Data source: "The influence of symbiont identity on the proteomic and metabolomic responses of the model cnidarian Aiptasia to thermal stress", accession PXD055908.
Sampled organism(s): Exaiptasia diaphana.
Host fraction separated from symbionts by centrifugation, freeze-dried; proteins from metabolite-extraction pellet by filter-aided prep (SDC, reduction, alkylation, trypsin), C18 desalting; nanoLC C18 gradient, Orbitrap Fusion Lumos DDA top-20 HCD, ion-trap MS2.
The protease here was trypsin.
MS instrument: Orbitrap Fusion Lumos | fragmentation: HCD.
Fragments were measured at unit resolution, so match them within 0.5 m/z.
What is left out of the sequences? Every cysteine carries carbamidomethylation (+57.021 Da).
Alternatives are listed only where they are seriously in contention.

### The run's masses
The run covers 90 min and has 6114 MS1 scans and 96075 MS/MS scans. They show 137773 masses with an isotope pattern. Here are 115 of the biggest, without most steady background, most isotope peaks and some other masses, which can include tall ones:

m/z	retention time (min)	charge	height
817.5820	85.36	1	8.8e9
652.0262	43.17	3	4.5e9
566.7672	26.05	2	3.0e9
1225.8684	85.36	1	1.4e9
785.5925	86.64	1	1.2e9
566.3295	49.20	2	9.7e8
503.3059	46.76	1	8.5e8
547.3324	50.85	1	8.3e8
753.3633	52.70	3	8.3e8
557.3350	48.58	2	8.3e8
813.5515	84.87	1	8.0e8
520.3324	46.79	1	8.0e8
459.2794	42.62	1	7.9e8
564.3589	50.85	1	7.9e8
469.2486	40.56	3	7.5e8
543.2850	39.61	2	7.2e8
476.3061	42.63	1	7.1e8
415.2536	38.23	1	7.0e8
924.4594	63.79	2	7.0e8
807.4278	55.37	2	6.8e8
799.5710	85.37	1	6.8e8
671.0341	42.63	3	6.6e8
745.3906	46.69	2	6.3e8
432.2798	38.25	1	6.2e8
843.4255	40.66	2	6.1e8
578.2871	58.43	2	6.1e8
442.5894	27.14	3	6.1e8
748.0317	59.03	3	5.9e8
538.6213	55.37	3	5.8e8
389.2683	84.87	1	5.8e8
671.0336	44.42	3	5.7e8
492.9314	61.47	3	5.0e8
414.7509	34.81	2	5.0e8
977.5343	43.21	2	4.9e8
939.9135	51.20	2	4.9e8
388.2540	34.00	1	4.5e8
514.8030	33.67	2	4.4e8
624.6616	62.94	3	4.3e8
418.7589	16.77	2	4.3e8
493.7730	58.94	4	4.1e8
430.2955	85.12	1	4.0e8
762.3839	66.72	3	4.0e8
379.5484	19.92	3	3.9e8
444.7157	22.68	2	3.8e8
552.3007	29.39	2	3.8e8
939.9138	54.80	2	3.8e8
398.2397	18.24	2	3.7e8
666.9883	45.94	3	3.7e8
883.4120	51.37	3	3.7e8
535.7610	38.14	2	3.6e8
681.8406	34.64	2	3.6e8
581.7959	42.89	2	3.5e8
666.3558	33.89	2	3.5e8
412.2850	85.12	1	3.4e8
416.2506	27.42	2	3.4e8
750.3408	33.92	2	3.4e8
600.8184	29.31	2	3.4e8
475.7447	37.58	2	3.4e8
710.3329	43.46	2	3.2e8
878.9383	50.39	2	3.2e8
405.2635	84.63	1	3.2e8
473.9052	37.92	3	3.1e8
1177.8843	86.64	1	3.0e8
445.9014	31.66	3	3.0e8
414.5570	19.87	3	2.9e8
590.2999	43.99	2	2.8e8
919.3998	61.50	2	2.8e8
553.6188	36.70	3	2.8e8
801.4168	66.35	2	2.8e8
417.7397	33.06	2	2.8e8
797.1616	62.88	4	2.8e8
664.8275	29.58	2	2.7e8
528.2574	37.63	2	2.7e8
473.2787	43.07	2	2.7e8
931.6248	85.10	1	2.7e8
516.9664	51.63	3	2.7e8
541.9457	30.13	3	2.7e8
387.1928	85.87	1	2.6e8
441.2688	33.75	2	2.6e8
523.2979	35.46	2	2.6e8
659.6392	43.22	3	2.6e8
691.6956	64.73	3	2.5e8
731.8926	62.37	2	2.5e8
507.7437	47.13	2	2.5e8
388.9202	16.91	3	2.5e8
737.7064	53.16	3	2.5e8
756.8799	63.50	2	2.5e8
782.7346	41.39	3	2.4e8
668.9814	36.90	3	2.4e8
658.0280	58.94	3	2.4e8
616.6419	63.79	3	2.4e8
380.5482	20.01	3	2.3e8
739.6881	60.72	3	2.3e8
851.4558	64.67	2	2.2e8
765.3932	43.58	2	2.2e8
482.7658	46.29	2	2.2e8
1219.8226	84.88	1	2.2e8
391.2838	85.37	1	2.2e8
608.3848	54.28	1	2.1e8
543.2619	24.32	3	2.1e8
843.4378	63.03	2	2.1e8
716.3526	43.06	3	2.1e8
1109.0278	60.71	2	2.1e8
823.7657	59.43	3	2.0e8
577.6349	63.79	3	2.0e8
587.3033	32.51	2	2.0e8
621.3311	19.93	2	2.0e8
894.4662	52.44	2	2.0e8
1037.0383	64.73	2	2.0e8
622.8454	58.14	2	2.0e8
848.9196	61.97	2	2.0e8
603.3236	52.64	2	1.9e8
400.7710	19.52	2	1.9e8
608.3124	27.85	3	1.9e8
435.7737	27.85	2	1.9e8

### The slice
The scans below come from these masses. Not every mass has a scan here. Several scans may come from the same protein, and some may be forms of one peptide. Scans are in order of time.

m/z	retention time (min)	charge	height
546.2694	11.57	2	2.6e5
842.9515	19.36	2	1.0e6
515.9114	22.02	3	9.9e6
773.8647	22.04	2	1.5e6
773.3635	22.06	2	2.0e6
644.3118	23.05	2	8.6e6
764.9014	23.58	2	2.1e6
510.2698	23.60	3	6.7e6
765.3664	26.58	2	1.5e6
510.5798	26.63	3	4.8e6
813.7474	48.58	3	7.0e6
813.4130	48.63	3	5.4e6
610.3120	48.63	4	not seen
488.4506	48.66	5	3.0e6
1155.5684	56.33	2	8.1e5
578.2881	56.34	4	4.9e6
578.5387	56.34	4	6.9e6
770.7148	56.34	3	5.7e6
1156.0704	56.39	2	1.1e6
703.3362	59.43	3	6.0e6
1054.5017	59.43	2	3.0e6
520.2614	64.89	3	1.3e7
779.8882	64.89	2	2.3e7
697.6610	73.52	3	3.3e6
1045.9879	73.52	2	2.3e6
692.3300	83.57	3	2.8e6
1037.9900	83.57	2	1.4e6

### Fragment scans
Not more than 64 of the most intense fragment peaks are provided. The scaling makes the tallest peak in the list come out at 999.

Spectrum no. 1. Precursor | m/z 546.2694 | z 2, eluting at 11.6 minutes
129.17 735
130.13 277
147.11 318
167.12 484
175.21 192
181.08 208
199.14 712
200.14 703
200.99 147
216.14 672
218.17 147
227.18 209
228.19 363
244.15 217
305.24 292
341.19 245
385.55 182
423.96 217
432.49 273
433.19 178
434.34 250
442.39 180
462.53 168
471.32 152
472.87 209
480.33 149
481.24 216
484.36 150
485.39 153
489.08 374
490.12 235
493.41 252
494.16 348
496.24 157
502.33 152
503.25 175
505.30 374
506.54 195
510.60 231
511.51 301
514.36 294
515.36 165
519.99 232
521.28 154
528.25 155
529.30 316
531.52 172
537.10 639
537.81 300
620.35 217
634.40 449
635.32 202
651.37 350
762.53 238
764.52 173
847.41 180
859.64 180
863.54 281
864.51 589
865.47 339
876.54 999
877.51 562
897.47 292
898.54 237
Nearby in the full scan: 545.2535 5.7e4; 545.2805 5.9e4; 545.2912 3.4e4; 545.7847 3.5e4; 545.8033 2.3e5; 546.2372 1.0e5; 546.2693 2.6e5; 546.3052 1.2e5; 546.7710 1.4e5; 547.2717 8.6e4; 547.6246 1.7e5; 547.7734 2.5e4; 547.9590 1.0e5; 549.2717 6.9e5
Matches:
1. SQNQSLESAK - very high, 99%
From: Uncharacterized protein (A0A913XA20)
Peak annotations:
- y1-18, 129.17
- y1, 147.11
- b2-17, 199.14
- b2, 216.14
- y2, 218.17
- y3, 305.24
- y4, 434.34
- b5-17, 528.25
- precursor-18^2, 537.10
- y6, 634.40
- y6+i, 635.32
- y7, 762.53
- y8, 876.54
- y8+i, 877.51

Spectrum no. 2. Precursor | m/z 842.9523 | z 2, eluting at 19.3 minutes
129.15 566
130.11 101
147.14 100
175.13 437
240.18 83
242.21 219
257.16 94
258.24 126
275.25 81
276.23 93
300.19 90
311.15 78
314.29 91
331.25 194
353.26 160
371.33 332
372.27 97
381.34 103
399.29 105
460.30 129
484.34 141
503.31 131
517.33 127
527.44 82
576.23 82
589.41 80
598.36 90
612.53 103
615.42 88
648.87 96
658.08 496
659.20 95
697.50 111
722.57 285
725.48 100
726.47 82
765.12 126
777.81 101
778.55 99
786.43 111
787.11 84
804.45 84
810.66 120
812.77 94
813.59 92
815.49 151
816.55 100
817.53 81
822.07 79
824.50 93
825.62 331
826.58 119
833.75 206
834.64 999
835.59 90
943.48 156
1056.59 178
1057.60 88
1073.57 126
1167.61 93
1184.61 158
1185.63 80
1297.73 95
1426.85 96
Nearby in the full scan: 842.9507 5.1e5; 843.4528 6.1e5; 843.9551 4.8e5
Matches:
1. LKELQLQNEEERR - very high, 99%
From: Uncharacterized protein (A0A913XA20)
Peak annotations:
- y1, 175.13
- b2, 242.21
- y2-17, 314.29
- y2, 331.25
- b3-18, 353.26
- b3, 371.33
- b3+i, 372.27
- y3, 460.30
- b4, 484.34
- y4, 589.41
- b5, 612.53
- y10^2, 658.08
- a6, 697.50
- y11^2, 722.57
- b6, 725.48
- y12^2, 786.43
- y7-17, 943.48
- y8, 1073.57
- y9-17, 1184.61
- y9-17+i, 1185.63

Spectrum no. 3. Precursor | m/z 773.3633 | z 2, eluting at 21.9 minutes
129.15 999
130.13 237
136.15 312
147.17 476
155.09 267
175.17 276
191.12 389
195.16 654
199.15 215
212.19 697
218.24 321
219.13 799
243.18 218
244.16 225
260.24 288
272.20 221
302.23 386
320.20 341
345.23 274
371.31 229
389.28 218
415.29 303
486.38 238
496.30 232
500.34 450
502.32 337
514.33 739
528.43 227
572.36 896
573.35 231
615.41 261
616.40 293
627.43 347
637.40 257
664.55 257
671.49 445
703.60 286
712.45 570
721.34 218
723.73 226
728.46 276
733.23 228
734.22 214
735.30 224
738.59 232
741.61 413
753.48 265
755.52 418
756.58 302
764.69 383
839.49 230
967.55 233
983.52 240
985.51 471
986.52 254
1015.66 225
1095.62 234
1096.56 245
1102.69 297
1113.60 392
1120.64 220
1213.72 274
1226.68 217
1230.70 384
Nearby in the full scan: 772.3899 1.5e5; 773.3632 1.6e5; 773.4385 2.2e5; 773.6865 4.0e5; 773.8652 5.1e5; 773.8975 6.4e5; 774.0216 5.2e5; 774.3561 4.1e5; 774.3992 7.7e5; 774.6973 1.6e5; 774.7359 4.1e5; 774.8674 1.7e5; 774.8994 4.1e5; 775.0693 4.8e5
Matches:
1. M(ox)ATLQEQLDHESK - very high, 99%
From: Uncharacterized protein (A0A913XA20)
Peak annotations:
- y1-18, 129.15
- y1, 147.17
- a2, 191.12
- b2, 219.13
- b3-18, 302.23
- b3, 320.20
- y3-18, 345.23
- b4-18, 415.29
- y4, 500.34
- y5, 615.41
- y11^2, 664.55
- y6, 728.46
- precursor-18^2, 764.69
- y7-17, 839.49
- y8-18, 967.55
- y8, 985.51
- y8+i, 986.52
- y9-17, 1096.56
- y9, 1113.60
- y10, 1226.68

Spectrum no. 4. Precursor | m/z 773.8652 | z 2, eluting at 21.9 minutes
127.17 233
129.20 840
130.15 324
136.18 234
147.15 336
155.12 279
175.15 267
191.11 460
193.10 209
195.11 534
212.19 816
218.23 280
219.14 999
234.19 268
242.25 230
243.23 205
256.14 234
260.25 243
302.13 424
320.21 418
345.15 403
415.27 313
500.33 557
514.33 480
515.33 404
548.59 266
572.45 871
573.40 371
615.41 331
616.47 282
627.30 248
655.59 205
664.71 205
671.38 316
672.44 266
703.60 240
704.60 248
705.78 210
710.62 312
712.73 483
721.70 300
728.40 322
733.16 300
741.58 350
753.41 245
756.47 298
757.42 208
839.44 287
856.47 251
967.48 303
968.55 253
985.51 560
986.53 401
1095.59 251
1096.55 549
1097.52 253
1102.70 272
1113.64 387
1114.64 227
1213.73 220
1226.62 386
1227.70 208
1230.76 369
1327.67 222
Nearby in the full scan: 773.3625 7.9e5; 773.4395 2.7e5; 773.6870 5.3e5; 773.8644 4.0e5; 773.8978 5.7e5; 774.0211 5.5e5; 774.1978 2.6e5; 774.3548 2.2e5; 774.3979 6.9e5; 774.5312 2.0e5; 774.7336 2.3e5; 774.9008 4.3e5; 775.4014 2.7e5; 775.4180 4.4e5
Matches:
1. M(ox)ATLQEQLDHESK isolated at M+1 - very high, 99%
From: Uncharacterized protein (A0A913XA20)
Peak annotations:
- y1-18, 129.20
- y1, 147.15
- a2, 191.11
- b2, 219.14
- y2, 234.19
- b3-18, 302.13
- b3, 320.21
- b4-18, 415.27
- y4, 500.33
- y5, 615.41
- y11-18^2, 655.59
- y11^2, 664.71
- y6, 728.40
- y7-17, 839.44
- y7, 856.47
- y8, 985.51
- y8+i, 986.53
- y9-18, 1095.59
- y9, 1113.64
- y9+i, 1114.64
- y10, 1226.62
- y10+i, 1227.70
- y11, 1327.67

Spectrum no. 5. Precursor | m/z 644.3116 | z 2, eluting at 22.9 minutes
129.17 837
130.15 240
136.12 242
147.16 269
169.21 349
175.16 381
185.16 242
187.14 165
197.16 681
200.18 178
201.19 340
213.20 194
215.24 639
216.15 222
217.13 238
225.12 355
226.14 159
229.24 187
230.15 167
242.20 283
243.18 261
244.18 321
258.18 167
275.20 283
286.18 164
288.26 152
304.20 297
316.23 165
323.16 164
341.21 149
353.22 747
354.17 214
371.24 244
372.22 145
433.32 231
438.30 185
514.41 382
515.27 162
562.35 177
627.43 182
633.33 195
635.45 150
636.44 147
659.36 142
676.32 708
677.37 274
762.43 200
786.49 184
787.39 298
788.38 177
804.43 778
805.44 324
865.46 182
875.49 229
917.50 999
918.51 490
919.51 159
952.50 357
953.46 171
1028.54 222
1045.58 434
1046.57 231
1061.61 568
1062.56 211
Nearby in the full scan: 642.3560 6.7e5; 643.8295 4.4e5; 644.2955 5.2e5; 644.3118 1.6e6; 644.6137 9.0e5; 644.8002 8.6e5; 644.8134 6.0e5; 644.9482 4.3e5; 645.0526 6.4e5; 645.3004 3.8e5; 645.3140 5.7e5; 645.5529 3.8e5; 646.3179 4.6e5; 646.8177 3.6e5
Matches:
1. ELQLQNEEER - very high, 99%
From: Uncharacterized protein (A0A913XA20)
Peak annotations:
- y1, 175.16
- a2, 215.24
- b2-18, 225.12
- b2, 243.18
- y2-18, 286.18
- y2, 304.20
- b3-18, 353.22
- b3, 371.24
- y3, 433.32
- y4, 562.35
- precursor-18^2, 635.45
- y5, 676.32
- y5+i, 677.37
- y6-17, 787.39
- y6-17+i, 788.38
- y6, 804.43
- y6+i, 805.44
- y7, 917.50
- y7+i, 918.51
- y8-17, 1028.54
- y8, 1045.58
- y8+i, 1046.57

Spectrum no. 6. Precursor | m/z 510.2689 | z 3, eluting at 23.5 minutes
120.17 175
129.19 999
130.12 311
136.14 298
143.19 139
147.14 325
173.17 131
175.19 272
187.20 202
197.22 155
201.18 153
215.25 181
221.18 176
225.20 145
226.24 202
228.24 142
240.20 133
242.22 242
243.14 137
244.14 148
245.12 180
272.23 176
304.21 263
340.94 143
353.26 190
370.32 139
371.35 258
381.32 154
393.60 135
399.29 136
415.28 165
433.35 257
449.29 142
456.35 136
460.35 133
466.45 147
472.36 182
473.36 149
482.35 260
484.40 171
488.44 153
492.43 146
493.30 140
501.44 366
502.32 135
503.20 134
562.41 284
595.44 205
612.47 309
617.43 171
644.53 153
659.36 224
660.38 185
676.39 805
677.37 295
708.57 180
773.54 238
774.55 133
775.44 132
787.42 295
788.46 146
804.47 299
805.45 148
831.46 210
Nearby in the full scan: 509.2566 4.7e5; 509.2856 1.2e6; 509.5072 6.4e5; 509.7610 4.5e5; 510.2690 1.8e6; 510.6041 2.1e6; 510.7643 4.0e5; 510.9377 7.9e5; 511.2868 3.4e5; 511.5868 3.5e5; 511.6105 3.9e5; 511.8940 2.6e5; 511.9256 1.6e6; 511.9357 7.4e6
Compared with scan 2, this peptide measures about 156.11 Da lighter. The peaks in common include that scan's b2, b3, b5 and y1. Moved by the same mass, divided by the ion's charge: that scan's y3 to 304.21 (y2 here), y4 to 433.35 (y3 here), y11^2 to 644.53 (y10^2 here).
Matches:
1. LKELQLQNEEER - very high, 99%
From: Uncharacterized protein (A0A913XA20)
Peak annotations:
- y1, 175.19
- b2, 242.22
- y2, 304.21
- b3-18, 353.26
- b3, 371.35
- y3-18, 415.28
- y3, 433.35
- b4 or b8^2, 484.40
- y4, 562.41
- b5-17, 595.44
- b5, 612.47
- y10^2, 644.53
- y5-17, 659.36
- y5, 676.39
- y5+i, 677.37
- y11^2 or b6-17, 708.57
- y6, 804.47
- y6+i, 805.45

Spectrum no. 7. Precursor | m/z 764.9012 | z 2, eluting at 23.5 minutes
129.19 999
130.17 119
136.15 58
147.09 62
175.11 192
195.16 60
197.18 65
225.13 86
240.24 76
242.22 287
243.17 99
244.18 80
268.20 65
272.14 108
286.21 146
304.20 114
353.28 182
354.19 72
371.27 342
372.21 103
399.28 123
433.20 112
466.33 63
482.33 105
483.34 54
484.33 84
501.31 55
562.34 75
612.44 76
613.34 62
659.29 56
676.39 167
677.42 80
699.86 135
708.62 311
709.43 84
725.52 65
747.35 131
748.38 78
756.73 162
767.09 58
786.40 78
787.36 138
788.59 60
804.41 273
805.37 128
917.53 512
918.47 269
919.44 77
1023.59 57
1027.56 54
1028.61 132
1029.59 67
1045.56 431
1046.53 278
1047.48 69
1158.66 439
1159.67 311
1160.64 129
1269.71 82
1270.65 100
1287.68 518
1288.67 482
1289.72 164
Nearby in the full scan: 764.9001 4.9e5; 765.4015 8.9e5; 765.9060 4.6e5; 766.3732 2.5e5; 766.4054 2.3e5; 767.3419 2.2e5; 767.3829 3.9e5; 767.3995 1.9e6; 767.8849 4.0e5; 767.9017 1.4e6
The same neutral mass as scan 6, at another charge and at about the same time. The peaks in common include that scan's b3, b5, y1, y2, y3, y4, y5 and y6.
Matches:
1. LKELQLQNEEER - very high, 99%
From: Uncharacterized protein (A0A913XA20)
Peak annotations:
- y1, 175.11
- b2-17, 225.13
- b2, 242.22
- y2-18, 286.21
- y2, 304.20
- b3-18, 353.28
- b3, 371.27
- b3+i, 372.21
- y3, 433.20
- b4-18, 466.33
- b4, 484.33
- y4, 562.34
- b5, 612.44
- y5-17, 659.29
- y5, 676.39
- y5+i, 677.42
- y11^2, 708.62
- b6, 725.52
- y6-18, 786.40
- y6-17, 787.36
- y6, 804.41
- y6+i, 805.37
- y7, 917.53
- y7+i, 918.47
- y8-18, 1027.56
- y8-17, 1028.61
- y8-17+i, 1029.59
- y8, 1045.56
- y8+i, 1046.53
- y9, 1158.66
- y9+i, 1159.67
- y10-18, 1269.71
- y10-17, 1270.65
- y10, 1287.68
- y10+i, 1288.67

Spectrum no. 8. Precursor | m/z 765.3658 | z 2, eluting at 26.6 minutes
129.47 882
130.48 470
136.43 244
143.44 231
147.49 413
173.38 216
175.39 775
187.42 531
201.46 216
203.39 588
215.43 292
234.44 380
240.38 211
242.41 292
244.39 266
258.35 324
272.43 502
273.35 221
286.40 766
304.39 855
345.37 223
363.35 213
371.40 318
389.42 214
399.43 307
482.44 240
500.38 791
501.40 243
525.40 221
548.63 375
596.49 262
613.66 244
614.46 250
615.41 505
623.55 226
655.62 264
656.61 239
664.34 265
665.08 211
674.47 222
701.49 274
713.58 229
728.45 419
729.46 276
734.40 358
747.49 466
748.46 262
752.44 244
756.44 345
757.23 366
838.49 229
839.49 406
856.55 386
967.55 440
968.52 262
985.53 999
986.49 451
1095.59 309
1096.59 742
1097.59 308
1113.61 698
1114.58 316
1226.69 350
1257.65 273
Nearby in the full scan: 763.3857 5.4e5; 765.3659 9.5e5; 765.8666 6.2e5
Compared with scan 3, the neutral mass is about 15.99 Da lighter. The peaks in common include that scan's y4, y5, y6, y8, y9 and y10. Shifted by that mass: that scan's b3 to 304.39.
Matches:
1. MATLQEQLDHESK - very high, 99%
From: Uncharacterized protein (A0A913XA20)
Peak annotations:
- y2, 234.44
- b3, 304.39
- y3-18, 345.37
- y3, 363.35
- a4, 389.42
- b4-18, 399.43
- y4-18, 482.44
- y4, 500.38
- y4+i, 501.40
- y5, 615.41
- y11-18^2, 655.62
- b6, 674.47
- y6, 728.45
- precursor-18^2, 756.44
- y7-18, 838.49
- y7, 856.55
- y8, 985.53
- y8+i, 986.49
- y9, 1113.61
- y9+i, 1114.58
- y10, 1226.69

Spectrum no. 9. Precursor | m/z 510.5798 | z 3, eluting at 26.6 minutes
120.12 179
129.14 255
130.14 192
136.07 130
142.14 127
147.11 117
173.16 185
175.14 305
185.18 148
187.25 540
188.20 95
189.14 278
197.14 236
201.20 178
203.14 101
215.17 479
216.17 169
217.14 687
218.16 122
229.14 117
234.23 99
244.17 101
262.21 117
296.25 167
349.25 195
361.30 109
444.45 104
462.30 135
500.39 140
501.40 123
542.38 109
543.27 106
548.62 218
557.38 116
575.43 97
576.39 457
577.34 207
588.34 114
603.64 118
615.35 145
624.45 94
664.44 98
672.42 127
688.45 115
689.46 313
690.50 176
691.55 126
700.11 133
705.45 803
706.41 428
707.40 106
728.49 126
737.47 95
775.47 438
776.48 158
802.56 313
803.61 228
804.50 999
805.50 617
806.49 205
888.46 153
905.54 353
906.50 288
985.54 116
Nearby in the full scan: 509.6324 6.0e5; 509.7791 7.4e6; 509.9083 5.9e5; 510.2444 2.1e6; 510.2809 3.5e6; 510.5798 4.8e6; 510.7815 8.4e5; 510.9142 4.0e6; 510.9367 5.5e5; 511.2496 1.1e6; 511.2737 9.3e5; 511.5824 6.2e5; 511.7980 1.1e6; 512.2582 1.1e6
Same neutral mass as scan 8, at another charge and at about the same time. The peaks in common include scan 8's y2, y4, y5, y6 and y8.
Matches:
1. MATLQEQLDHESK - very high, 99%
From: Uncharacterized protein (A0A913XA20)
Peak annotations:
- y1-18, 129.14
- y1, 147.11
- a2, 175.14
- b2, 203.14
- y2, 234.23
- y4, 500.39
- y9^2, 557.38
- b10-18^2, 575.43
- y5, 615.35
- y11^2, 664.44
- y12^2, 700.11
- y6, 728.49
- b7, 802.56
- y8, 985.54

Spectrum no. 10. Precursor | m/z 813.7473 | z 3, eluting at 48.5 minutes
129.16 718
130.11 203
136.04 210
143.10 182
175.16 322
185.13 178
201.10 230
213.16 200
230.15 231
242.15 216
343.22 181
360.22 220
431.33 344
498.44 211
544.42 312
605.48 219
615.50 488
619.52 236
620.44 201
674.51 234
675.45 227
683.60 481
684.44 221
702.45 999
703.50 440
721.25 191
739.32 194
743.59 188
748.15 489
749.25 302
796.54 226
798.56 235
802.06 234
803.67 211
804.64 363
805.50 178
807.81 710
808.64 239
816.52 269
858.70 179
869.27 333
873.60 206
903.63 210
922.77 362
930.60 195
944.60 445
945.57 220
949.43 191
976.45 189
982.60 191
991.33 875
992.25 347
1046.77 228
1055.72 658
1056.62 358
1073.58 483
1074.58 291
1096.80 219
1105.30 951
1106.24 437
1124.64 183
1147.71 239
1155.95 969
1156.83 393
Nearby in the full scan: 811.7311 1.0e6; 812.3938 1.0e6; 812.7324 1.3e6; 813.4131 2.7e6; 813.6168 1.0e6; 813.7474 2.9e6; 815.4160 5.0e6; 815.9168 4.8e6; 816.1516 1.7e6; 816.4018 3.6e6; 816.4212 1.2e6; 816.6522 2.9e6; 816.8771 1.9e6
Matches:
1. KTVEHERDELQEELSALAGQR isolated at M+1 - very high, 99%
From: Uncharacterized protein (A0A913XA20)
Peak annotations:
- y1, 175.16
- b2-17, 213.16
- b2, 230.15
- y3-17, 343.22
- y3, 360.22
- y4, 431.33
- b8^2, 498.44
- y5, 544.42
- y6, 615.50
- b10^2, 619.52
- b11-18^2, 674.51
- b11^2, 683.60
- y7, 702.45
- y7+i, 703.50
- b12^2, 748.15
- y8-17, 798.56
- b13-18^2, 803.67
- precursor-18^3, 807.81
- b14^2, 869.27
- b15-18^2, 903.63
- y16^2, 922.77
- y9, 944.60
- y9+i, 945.57
- y17^2, 991.33
- y18-18^2, 1046.77
- y18^2, 1055.72
- y10, 1073.58
- y10+i, 1074.58
- y19^2, 1105.30
- b9, 1124.64
- y20^2, 1155.95

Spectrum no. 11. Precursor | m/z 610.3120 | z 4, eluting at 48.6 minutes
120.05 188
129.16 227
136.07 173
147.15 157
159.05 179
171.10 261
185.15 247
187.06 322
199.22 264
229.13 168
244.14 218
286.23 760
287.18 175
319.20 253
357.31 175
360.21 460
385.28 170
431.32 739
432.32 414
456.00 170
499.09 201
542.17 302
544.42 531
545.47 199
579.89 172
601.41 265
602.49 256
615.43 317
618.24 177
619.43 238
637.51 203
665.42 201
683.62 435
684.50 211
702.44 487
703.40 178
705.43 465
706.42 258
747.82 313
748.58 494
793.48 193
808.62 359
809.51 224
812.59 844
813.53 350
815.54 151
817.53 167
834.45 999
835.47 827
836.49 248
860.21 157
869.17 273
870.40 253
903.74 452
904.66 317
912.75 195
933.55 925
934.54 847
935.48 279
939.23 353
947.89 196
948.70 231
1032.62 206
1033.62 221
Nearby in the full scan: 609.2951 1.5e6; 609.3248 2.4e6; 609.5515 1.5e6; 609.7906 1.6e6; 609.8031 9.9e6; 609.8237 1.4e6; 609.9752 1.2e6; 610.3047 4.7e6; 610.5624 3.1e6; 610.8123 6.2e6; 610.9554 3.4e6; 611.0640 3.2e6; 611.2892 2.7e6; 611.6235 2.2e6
Matches:
1. KTVEHERDELQEELSALAGQR - very high, 99%
From: Uncharacterized protein (A0A913XA20)
Peak annotations:
- y3, 360.21
- y4, 431.32
- b13^3, 542.17
- y5, 544.42
- y5+i, 545.47
- y11^2, 601.41
- y6, 615.43
- b10^2, 619.43
- b11^2, 683.62
- y7, 702.44
- y7+i, 703.40
- b12^2, 747.82
- b13^2, 812.59
- y8, 815.54
- b14-18^2, 860.21
- b14^2, 869.17
- b15^2, 912.75
- b16^2, 947.89

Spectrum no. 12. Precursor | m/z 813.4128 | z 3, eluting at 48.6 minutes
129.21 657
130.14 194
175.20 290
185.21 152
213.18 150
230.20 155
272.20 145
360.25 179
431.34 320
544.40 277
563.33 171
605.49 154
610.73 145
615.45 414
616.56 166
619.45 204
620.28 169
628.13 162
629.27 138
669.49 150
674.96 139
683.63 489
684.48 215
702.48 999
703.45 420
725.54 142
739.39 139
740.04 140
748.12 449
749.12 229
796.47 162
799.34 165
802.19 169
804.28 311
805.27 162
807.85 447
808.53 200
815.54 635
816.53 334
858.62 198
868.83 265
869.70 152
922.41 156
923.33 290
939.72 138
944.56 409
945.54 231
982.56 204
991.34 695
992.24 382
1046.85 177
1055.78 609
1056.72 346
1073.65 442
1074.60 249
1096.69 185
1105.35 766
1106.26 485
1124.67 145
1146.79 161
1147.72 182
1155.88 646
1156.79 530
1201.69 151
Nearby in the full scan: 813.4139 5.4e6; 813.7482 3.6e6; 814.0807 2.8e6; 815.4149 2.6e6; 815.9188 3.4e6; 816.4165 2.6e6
Same neutral mass as scan 11, in a different charge state and at about the same time. Recurring here: scan 11's b11^2, b12^2, y3, y4, y5, y6, y7 and y8.
Matches:
1. KTVEHERDELQEELSALAGQR - very high, 99%
From: Uncharacterized protein (A0A913XA20)
Peak annotations:
- y1, 175.20
- b2-17, 213.18
- b2, 230.20
- y3, 360.25
- y4, 431.34
- y5, 544.40
- y6, 615.45
- y6+i, 616.56
- b10^2, 619.45
- b11^2, 683.63
- y7, 702.48
- y7+i, 703.45
- b12^2, 748.12
- precursor-18^3, 807.85
- y8, 815.54
- y8+i, 816.53
- y16^2, 922.41
- y9, 944.56
- y9+i, 945.54
- y17^2, 991.34
- y18^2, 1055.78
- y10, 1073.65
- y10+i, 1074.60
- y19^2, 1105.35
- b9, 1124.67
- y20-18^2, 1146.79
- y20^2, 1155.88
- y11, 1201.69

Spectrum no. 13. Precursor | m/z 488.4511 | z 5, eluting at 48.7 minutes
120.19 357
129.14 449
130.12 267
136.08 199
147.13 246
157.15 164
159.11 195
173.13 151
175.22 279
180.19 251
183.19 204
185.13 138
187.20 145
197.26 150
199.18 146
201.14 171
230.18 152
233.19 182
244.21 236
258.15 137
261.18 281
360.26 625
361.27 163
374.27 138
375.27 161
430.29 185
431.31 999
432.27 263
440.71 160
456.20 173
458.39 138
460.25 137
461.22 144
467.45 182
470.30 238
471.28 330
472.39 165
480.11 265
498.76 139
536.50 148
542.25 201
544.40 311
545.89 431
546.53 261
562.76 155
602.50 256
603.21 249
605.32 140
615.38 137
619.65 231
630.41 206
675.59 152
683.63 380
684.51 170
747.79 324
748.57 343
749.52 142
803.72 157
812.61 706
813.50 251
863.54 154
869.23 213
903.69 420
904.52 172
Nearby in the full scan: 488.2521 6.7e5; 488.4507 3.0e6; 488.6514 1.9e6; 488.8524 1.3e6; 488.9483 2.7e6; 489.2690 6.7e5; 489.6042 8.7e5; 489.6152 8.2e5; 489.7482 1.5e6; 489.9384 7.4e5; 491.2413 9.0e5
Same neutral mass as scan 11, in a different charge state and at about the same time. Shared peaks include scan 11's b11^2, b12^2, b13^2, b14^2, y3, y4, y5 and y6.
Matches:
1. KTVEHERDELQEELSALAGQR - very high, 99%
From: Uncharacterized protein (A0A913XA20)
Peak annotations:
- y1-18, 157.15
- y1, 175.22
- b2, 230.18
- y3, 360.26
- y3+i, 361.27
- y4, 431.31
- y4+i, 432.27
- b4, 458.39
- y5, 544.40
- y6, 615.38
- b10^2, 619.65
- b11^2, 683.63
- b12^2, 747.79
- b13^2, 812.61
- b7-17, 863.54
- b14^2, 869.23
- b15-18^2, 903.69

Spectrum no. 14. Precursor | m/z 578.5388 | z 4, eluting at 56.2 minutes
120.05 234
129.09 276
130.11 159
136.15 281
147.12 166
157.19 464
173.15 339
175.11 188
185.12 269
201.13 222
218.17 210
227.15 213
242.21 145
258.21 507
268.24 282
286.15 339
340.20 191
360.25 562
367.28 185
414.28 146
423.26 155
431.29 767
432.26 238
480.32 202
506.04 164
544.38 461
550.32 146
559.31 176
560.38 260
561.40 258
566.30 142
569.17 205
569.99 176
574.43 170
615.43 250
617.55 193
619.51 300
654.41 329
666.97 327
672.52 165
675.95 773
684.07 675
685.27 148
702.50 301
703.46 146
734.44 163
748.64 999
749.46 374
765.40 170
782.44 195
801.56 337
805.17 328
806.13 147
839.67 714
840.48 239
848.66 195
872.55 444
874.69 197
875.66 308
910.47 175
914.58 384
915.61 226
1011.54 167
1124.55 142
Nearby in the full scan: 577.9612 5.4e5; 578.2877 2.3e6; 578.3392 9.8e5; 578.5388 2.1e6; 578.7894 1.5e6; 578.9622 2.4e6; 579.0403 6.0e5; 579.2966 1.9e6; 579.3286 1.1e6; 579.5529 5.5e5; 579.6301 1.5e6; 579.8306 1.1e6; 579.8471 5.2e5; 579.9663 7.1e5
Matches:
1. TVEHERDELQEELSALAGQR isolated at M+1 - very high, 99%
From: Uncharacterized protein (A0A913XA20)
Peak annotations:
- y1-18, 157.19
- a2, 173.15
- y1, 175.11
- b2, 201.13
- y3, 360.25
- y4-17, 414.28
- y4, 431.29
- y4+i, 432.26
- y5, 544.38
- y6, 615.43
- b10^2, 619.51
- b11^2, 684.07
- y7, 702.50
- y7+i, 703.46
- b6-18, 734.44
- b12^2, 748.64
- b13^2, 805.17
- b14-18^2, 839.67
- b14^2, 848.66

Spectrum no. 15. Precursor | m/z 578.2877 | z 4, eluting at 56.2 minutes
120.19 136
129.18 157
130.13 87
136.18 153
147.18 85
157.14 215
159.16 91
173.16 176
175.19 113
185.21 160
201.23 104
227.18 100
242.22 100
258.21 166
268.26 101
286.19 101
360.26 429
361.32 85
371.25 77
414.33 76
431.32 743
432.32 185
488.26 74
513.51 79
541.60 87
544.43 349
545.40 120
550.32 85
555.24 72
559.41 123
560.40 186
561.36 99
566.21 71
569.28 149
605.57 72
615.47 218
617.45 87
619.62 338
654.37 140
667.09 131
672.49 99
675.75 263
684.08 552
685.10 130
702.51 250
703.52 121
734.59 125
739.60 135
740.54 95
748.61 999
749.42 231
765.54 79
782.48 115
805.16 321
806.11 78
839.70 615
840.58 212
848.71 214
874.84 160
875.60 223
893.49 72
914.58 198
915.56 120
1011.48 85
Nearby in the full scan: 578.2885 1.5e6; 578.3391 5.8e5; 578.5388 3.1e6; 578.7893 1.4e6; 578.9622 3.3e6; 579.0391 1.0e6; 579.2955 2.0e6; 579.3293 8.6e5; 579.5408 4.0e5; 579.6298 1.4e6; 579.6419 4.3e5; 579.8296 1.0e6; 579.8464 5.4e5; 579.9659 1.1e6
Compared with scan 12, the neutral mass is about 128.09 Da lighter. Shared peaks include scan 12's y1, y3, y4, y5, y6 and y7. Shifted by that mass, divided by the ion's charge: scan 12's b10^2 to 555.24 (b9^2 here), b11^2 to 619.62 (b10^2 here), b12^2 to 684.08 (b11^2 here).
Matches:
1. TVEHERDELQEELSALAGQR - very high, 99%
From: Uncharacterized protein (A0A913XA20)
Peak annotations:
- a2, 173.16
- y1, 175.19
- b2, 201.23
- y2-17, 286.19
- y3, 360.26
- y3+i, 361.32
- y4-17, 414.33
- y4, 431.32
- y4+i, 432.32
- y5, 544.43
- y5+i, 545.40
- b9^2, 555.24
- y6, 615.47
- b10^2, 619.62
- b11^2, 684.08
- y7, 702.51
- y7+i, 703.52
- b12-18^2, 739.60
- b12^2, 748.61
- b13^2, 805.16
- b14-18^2, 839.70
- b14^2, 848.71

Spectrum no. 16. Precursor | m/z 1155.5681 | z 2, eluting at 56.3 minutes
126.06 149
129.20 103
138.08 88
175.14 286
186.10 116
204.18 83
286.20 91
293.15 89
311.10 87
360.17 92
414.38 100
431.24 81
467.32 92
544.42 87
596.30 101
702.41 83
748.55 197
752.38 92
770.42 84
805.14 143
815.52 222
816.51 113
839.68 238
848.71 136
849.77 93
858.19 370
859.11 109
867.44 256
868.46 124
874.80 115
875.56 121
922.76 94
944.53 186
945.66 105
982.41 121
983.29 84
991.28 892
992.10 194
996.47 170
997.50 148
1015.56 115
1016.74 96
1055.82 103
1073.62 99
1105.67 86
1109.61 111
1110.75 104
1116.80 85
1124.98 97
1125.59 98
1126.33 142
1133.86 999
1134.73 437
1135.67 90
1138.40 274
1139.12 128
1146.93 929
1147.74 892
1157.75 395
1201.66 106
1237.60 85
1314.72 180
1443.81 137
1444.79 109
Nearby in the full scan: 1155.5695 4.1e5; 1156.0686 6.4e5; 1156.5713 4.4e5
The same neutral mass as scan 15, in a different charge state and at about the same time. Shared peaks include scan 15's b12^2, y1, y3, y4, y5 and y7.
Matches:
1. TVEHERDELQEELSALAGQR - very high, 99%
From: Uncharacterized protein (A0A913XA20)
Peak annotations:
- y1, 175.14
- y2-17, 286.20
- y3, 360.17
- y4, 431.24
- b4, 467.32
- y5, 544.42
- b5, 596.30
- y7, 702.41
- b12^2, 748.55
- b6, 752.38
- y8, 815.52
- y8+i, 816.51
- y15^2, 858.19
- b7, 867.44
- b7+i, 868.46
- y16^2, 922.76
- y9, 944.53
- y9+i, 945.66
- y17^2, 991.28
- b8, 996.47
- y18^2, 1055.82
- y10, 1073.62
- b9, 1109.61
- precursor-18^2, 1146.93
- y11, 1201.66
- b10, 1237.60
- y12, 1314.72
- y13, 1443.81
- y13+i, 1444.79

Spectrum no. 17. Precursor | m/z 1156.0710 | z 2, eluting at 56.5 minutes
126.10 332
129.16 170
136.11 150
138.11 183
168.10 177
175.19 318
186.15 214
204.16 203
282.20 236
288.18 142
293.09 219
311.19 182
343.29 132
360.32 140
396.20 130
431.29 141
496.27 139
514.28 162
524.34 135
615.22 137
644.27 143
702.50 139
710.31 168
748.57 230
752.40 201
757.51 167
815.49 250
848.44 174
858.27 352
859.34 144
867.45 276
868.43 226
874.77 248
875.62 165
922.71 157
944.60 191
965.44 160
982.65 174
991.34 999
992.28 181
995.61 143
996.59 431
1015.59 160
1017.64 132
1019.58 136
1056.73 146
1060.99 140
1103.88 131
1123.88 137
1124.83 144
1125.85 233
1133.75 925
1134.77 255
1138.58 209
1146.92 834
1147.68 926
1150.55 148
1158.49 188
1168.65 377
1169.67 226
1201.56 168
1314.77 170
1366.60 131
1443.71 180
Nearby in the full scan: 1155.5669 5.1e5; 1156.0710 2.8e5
Matches:
1. TVEHERDELQEELSALAGQR isolated at M+1 - very high, 99%
From: Uncharacterized protein (A0A913XA20)
Peak annotations:
- y1, 175.19
- y3, 360.32
- y4, 431.29
- y7, 702.50
- b12^2, 748.57
- b6, 752.40
- y8, 815.49
- y15^2, 858.27
- b7, 867.45
- y16^2, 922.71
- y9, 944.60
- y17^2, 991.34
- b8, 996.59
- precursor-18^2, 1146.92
- y11, 1201.56
- y12, 1314.77
- b11, 1366.60
- y13, 1443.71

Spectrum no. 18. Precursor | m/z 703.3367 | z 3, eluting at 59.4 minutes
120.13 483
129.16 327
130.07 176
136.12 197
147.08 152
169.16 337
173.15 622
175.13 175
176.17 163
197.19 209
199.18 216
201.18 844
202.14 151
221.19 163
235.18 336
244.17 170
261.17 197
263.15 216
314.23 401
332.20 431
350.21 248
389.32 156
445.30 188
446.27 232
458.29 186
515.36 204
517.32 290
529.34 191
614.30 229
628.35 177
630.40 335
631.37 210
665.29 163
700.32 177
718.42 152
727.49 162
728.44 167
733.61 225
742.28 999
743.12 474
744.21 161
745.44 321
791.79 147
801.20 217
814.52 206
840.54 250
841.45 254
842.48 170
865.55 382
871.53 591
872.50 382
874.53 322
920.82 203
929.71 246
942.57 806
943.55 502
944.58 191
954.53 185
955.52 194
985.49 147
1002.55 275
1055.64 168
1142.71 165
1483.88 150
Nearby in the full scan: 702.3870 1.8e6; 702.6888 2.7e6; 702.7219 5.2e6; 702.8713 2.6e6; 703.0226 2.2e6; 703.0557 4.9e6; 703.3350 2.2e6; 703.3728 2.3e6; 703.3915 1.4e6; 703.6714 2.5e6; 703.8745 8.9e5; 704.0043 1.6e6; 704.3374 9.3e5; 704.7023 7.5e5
Matches:
1. QLEAEFLQM(ox)QEDLAAAER - high, 90%
From: Uncharacterized protein (A0A913XA20)
Peak annotations:
- Imm-F, 120.13
- y1, 175.13
- y4, 446.27
- y5, 517.32
- y6, 630.40
- b6-18, 700.32
- b6, 718.42
- y7-18, 727.49
- y7-17, 728.44
- y7, 745.44
- b7-17, 814.52
- y8, 874.53
- y9-17, 985.49
- y9, 1002.55

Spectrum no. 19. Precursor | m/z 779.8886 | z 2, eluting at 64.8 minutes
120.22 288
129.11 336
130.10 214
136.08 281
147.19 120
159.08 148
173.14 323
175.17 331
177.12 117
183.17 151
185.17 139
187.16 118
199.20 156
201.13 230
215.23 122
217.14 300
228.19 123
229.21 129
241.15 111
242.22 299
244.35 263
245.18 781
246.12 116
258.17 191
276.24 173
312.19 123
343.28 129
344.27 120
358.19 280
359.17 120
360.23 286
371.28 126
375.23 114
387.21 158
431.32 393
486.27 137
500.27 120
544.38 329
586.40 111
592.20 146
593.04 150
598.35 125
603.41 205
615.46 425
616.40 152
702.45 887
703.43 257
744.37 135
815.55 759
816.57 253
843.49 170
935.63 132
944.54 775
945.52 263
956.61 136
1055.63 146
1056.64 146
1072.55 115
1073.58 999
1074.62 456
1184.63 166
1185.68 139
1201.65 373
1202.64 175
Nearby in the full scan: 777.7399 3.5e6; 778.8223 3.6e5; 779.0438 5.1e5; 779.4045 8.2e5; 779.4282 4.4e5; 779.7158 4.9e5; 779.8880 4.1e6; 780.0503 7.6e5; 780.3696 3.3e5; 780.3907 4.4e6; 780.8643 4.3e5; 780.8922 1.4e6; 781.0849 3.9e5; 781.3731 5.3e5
Compared with scan 16, this peptide measures about 751.36 Da lighter. Recurring here: that scan's y3, y4, y5, y7, y8, y9, y10 and y11. Moved by the same mass: scan 16's b8 to 245.18 (b2 here), b9 to 358.19 (b3 here), b10 to 486.27 (b4 here).
Matches:
1. DELQEELSALAGQR - very high, 99%
From: Uncharacterized protein (A0A913XA20)
Peak annotations:
- y1, 175.17
- a2, 217.14
- b2, 245.18
- b3, 358.19
- y3, 360.23
- y4, 431.32
- b4, 486.27
- y5, 544.38
- b5-17 or y6-17, 598.35
- y6, 615.46
- y6+i, 616.40
- y7, 702.45
- y7+i, 703.43
- b6, 744.37
- y8, 815.55
- y8+i, 816.57
- y9, 944.54
- y9+i, 945.52
- y10-18, 1055.63
- y10, 1073.58
- y10+i, 1074.62
- y11-17, 1184.63
- y11-17+i, 1185.68
- y11, 1201.65
- y11+i, 1202.64

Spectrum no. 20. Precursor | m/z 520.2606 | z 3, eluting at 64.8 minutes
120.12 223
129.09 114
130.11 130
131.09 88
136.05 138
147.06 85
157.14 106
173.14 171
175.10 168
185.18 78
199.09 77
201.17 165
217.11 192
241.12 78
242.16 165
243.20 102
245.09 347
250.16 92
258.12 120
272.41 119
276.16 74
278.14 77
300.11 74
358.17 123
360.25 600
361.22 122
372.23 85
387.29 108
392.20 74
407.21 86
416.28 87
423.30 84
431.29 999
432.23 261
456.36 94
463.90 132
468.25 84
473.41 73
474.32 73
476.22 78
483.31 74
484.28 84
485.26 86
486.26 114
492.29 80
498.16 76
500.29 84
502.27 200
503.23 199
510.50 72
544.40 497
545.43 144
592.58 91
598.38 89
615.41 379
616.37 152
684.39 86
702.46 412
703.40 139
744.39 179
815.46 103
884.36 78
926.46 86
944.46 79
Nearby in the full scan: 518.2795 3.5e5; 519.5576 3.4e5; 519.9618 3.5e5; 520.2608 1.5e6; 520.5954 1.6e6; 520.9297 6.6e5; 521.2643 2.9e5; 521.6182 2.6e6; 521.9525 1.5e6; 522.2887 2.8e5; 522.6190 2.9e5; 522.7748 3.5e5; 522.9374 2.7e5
The same neutral mass as scan 19, in a different charge state and at about the same time. Shared peaks include that scan's b6, y1, y3, y4, y5, y6, y7 and y8.
Matches:
1. DELQEELSALAGQR - very high, 99%
From: Uncharacterized protein (A0A913XA20)
Peak annotations:
- y1-18, 157.14
- y1, 175.10
- a2, 217.11
- b2, 245.09
- b3, 358.17
- y3, 360.25
- y3+i, 361.22
- y4, 431.29
- y4+i, 432.23
- b8-18^2 or y9-18^2, 463.90
- b4-18, 468.25
- b4, 486.26
- y5, 544.40
- y5+i, 545.43
- y6-17 or b5-17, 598.38
- y6, 615.41
- y6+i, 616.37
- y7, 702.46
- y7+i, 703.40
- b6, 744.39
- y8, 815.46
- b8, 944.46

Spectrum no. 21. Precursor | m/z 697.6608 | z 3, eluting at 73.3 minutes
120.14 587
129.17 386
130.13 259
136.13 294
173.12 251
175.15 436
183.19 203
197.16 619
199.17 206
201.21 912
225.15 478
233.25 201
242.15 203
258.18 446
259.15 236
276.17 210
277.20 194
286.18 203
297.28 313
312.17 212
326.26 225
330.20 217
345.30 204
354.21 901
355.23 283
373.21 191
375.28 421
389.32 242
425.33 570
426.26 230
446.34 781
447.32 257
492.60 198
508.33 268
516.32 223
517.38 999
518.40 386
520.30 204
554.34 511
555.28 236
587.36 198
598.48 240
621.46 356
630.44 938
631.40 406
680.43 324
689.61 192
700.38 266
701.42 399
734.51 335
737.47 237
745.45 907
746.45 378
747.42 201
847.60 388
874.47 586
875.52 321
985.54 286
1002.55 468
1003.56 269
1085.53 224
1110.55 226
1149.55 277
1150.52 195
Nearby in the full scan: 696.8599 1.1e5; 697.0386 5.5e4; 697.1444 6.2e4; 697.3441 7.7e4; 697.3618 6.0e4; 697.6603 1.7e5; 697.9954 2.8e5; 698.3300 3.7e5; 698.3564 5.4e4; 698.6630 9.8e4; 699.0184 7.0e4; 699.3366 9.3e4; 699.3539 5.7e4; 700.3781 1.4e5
Relative to scan 18, this peptide measures about 17.03 Da lighter. The peaks in common include that scan's y1, y4, y5, y6, y7, y8 and y9. Shifted by that mass: scan 18's b6 to 701.42.
Matches:
1. (pyro)-QLEAEFLQM(ox)QEDLAAAER - very high, 99%
From: Uncharacterized protein (A0A913XA20)
Peak annotations:
- Imm-F, 120.14
- y1, 175.15
- a2, 197.16
- b2, 225.15
- y2-18, 286.18
- a3, 326.26
- b3, 354.21
- b3+i, 355.23
- y7^2, 373.21
- y3, 375.28
- b4, 425.33
- b4+i, 426.26
- y4, 446.34
- y4+i, 447.32
- y5, 517.38
- y5+i, 518.40
- b5, 554.34
- b5+i, 555.28
- y6, 630.44
- y6+i, 631.40
- b6, 701.42
- y7, 745.45
- y7+i, 746.45
- y8, 874.47
- y8+i, 875.52
- y9-17, 985.54
- y9, 1002.55
- y9+i, 1003.56
- y10, 1149.55
- y10+i, 1150.52

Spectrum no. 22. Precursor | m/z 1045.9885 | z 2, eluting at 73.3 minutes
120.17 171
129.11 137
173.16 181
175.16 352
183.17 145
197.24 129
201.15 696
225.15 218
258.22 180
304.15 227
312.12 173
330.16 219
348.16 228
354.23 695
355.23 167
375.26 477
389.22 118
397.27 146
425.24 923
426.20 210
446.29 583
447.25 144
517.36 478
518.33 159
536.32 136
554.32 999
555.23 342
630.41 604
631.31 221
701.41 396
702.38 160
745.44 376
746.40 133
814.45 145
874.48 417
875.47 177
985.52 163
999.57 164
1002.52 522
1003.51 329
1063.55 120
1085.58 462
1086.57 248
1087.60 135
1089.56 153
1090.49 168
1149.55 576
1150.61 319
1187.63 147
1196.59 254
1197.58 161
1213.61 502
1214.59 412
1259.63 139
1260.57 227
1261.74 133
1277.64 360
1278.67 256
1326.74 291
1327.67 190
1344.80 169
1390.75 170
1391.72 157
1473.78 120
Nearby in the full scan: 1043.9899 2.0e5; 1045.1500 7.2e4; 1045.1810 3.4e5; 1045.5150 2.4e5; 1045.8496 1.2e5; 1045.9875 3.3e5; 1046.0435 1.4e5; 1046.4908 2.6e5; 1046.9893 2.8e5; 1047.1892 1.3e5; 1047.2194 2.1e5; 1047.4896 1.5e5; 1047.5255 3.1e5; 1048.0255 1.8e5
The same neutral mass as scan 21, at another charge and at about the same time. Shared peaks include that scan's y3, y4, y5, y6, y7, y8, y9 and y10.
Matches:
1. (pyro)-QLEAEFLQM(ox)QEDLAAAER - very high, 99%
From: Uncharacterized protein (A0A913XA20)
Peak annotations:
- Imm-F, 120.17
- y1, 175.16
- a2, 197.24
- b2, 225.15
- y2, 304.15
- b3, 354.23
- b3+i, 355.23
- y3, 375.26
- a4, 397.27
- b4, 425.24
- b4+i, 426.20
- y4, 446.29
- y4+i, 447.25
- y5, 517.36
- y5+i, 518.33
- b5-18, 536.32
- b5, 554.32
- b5+i, 555.23
- y6, 630.41
- y6+i, 631.31
- b6, 701.41
- b6+i, 702.38
- y7, 745.44
- y7+i, 746.40
- b7, 814.45
- y8, 874.48
- y8+i, 875.47
- y9-17, 985.52
- y9, 1002.52
- y9+i, 1003.51
- b9, 1089.56
- y10, 1149.55
- y10+i, 1150.61
- y11-18, 1259.63
- y11-17, 1260.57
- y11-17+i, 1261.74
- y11, 1277.64
- y11+i, 1278.67
- y12, 1390.75
- y12+i, 1391.72

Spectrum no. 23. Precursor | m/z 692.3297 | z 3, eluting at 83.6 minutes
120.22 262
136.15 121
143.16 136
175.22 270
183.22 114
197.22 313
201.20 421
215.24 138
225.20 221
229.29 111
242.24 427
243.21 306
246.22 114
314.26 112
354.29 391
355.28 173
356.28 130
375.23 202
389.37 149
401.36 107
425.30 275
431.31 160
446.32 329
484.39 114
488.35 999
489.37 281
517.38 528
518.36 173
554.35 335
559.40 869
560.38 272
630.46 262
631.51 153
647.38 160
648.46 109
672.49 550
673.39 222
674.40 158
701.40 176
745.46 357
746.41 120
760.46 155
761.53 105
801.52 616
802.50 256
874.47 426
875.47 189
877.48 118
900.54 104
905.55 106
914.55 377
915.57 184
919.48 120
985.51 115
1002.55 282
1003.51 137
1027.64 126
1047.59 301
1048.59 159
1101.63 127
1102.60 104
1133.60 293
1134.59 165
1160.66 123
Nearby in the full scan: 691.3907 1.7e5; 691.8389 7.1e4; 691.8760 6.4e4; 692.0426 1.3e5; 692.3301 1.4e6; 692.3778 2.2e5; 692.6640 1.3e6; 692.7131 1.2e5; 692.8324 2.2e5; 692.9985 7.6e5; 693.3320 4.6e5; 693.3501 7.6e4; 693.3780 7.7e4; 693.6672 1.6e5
Against scan 21, this peptide measures about 15.99 Da lighter. Shared peaks include that scan's y1, y3, y4, y5, y6, y7, y8 and y9. Moved by the same mass: that scan's y10 to 1133.60.
Matches:
1. (pyro)-QLEAEFLQMQEDLAAAER - very high, 99%
From: Uncharacterized protein (A0A913XA20)
Peak annotations:
- Imm-F, 120.22
- y1, 175.22
- a2, 197.22
- b2, 225.20
- b3, 354.29
- y3, 375.23
- b4, 425.30
- y4, 446.32
- y5, 517.38
- y5+i, 518.36
- b5, 554.35
- y6, 630.46
- b6, 701.40
- y7, 745.46
- y7+i, 746.41
- y8, 874.47
- y8+i, 875.47
- b16-18^2, 877.48
- a8, 914.55
- y9-17, 985.51
- y9, 1002.55
- y9+i, 1003.51
- y10, 1133.60
- y10+i, 1134.59

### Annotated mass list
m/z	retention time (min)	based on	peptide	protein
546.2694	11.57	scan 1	SQNQSLESAK	Uncharacterized protein (A0A913XA20)
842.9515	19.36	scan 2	LKELQLQNEEERR	Uncharacterized protein (A0A913XA20)
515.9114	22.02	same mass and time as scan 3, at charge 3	M(ox)ATLQEQLDHESK	Uncharacterized protein (A0A913XA20)
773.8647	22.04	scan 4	M(ox)ATLQEQLDHESK isolated at M+1	Uncharacterized protein (A0A913XA20)
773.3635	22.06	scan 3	M(ox)ATLQEQLDHESK	Uncharacterized protein (A0A913XA20)
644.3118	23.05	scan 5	ELQLQNEEER	Uncharacterized protein (A0A913XA20)
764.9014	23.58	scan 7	LKELQLQNEEER	Uncharacterized protein (A0A913XA20)
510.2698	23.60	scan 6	LKELQLQNEEER	Uncharacterized protein (A0A913XA20)
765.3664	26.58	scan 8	MATLQEQLDHESK	Uncharacterized protein (A0A913XA20)
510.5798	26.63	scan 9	MATLQEQLDHESK	Uncharacterized protein (A0A913XA20)
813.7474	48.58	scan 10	KTVEHERDELQEELSALAGQR isolated at M+1	Uncharacterized protein (A0A913XA20)
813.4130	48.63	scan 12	KTVEHERDELQEELSALAGQR	Uncharacterized protein (A0A913XA20)
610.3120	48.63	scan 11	KTVEHERDELQEELSALAGQR	Uncharacterized protein (A0A913XA20)
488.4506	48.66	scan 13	KTVEHERDELQEELSALAGQR	Uncharacterized protein (A0A913XA20)
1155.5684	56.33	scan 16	TVEHERDELQEELSALAGQR	Uncharacterized protein (A0A913XA20)
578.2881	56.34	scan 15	TVEHERDELQEELSALAGQR	Uncharacterized protein (A0A913XA20)
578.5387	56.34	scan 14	TVEHERDELQEELSALAGQR isolated at M+1	Uncharacterized protein (A0A913XA20)
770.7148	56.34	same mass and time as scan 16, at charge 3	TVEHERDELQEELSALAGQR	Uncharacterized protein (A0A913XA20)
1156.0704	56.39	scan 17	TVEHERDELQEELSALAGQR isolated at M+1	Uncharacterized protein (A0A913XA20)
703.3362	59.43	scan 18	QLEAEFLQM(ox)QEDLAAAER	Uncharacterized protein (A0A913XA20)
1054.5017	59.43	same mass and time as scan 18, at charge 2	QLEAEFLQM(ox)QEDLAAAER	Uncharacterized protein (A0A913XA20)
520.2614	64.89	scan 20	DELQEELSALAGQR	Uncharacterized protein (A0A913XA20)
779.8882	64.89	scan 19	DELQEELSALAGQR	Uncharacterized protein (A0A913XA20)
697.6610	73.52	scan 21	(pyro)-QLEAEFLQM(ox)QEDLAAAER	Uncharacterized protein (A0A913XA20)
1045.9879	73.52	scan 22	(pyro)-QLEAEFLQM(ox)QEDLAAAER	Uncharacterized protein (A0A913XA20)
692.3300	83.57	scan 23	(pyro)-QLEAEFLQMQEDLAAAER	Uncharacterized protein (A0A913XA20)
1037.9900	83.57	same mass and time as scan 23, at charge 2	(pyro)-QLEAEFLQMQEDLAAAER	Uncharacterized protein (A0A913XA20)

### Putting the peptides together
- Scans 1, 2, 3, 4, 5, 6, 7, 8, 9, 10, 11, 12, 13, 14, 15, 16, 17, 18, 19, 20, 21, 22 and 23: 9 peptides of Uncharacterized protein (A0A913XA20). These scans cover residues 1680-1697, 1700-1720, 1774-1783, 1819-1831 and 1847-1859 of its 1966 residues.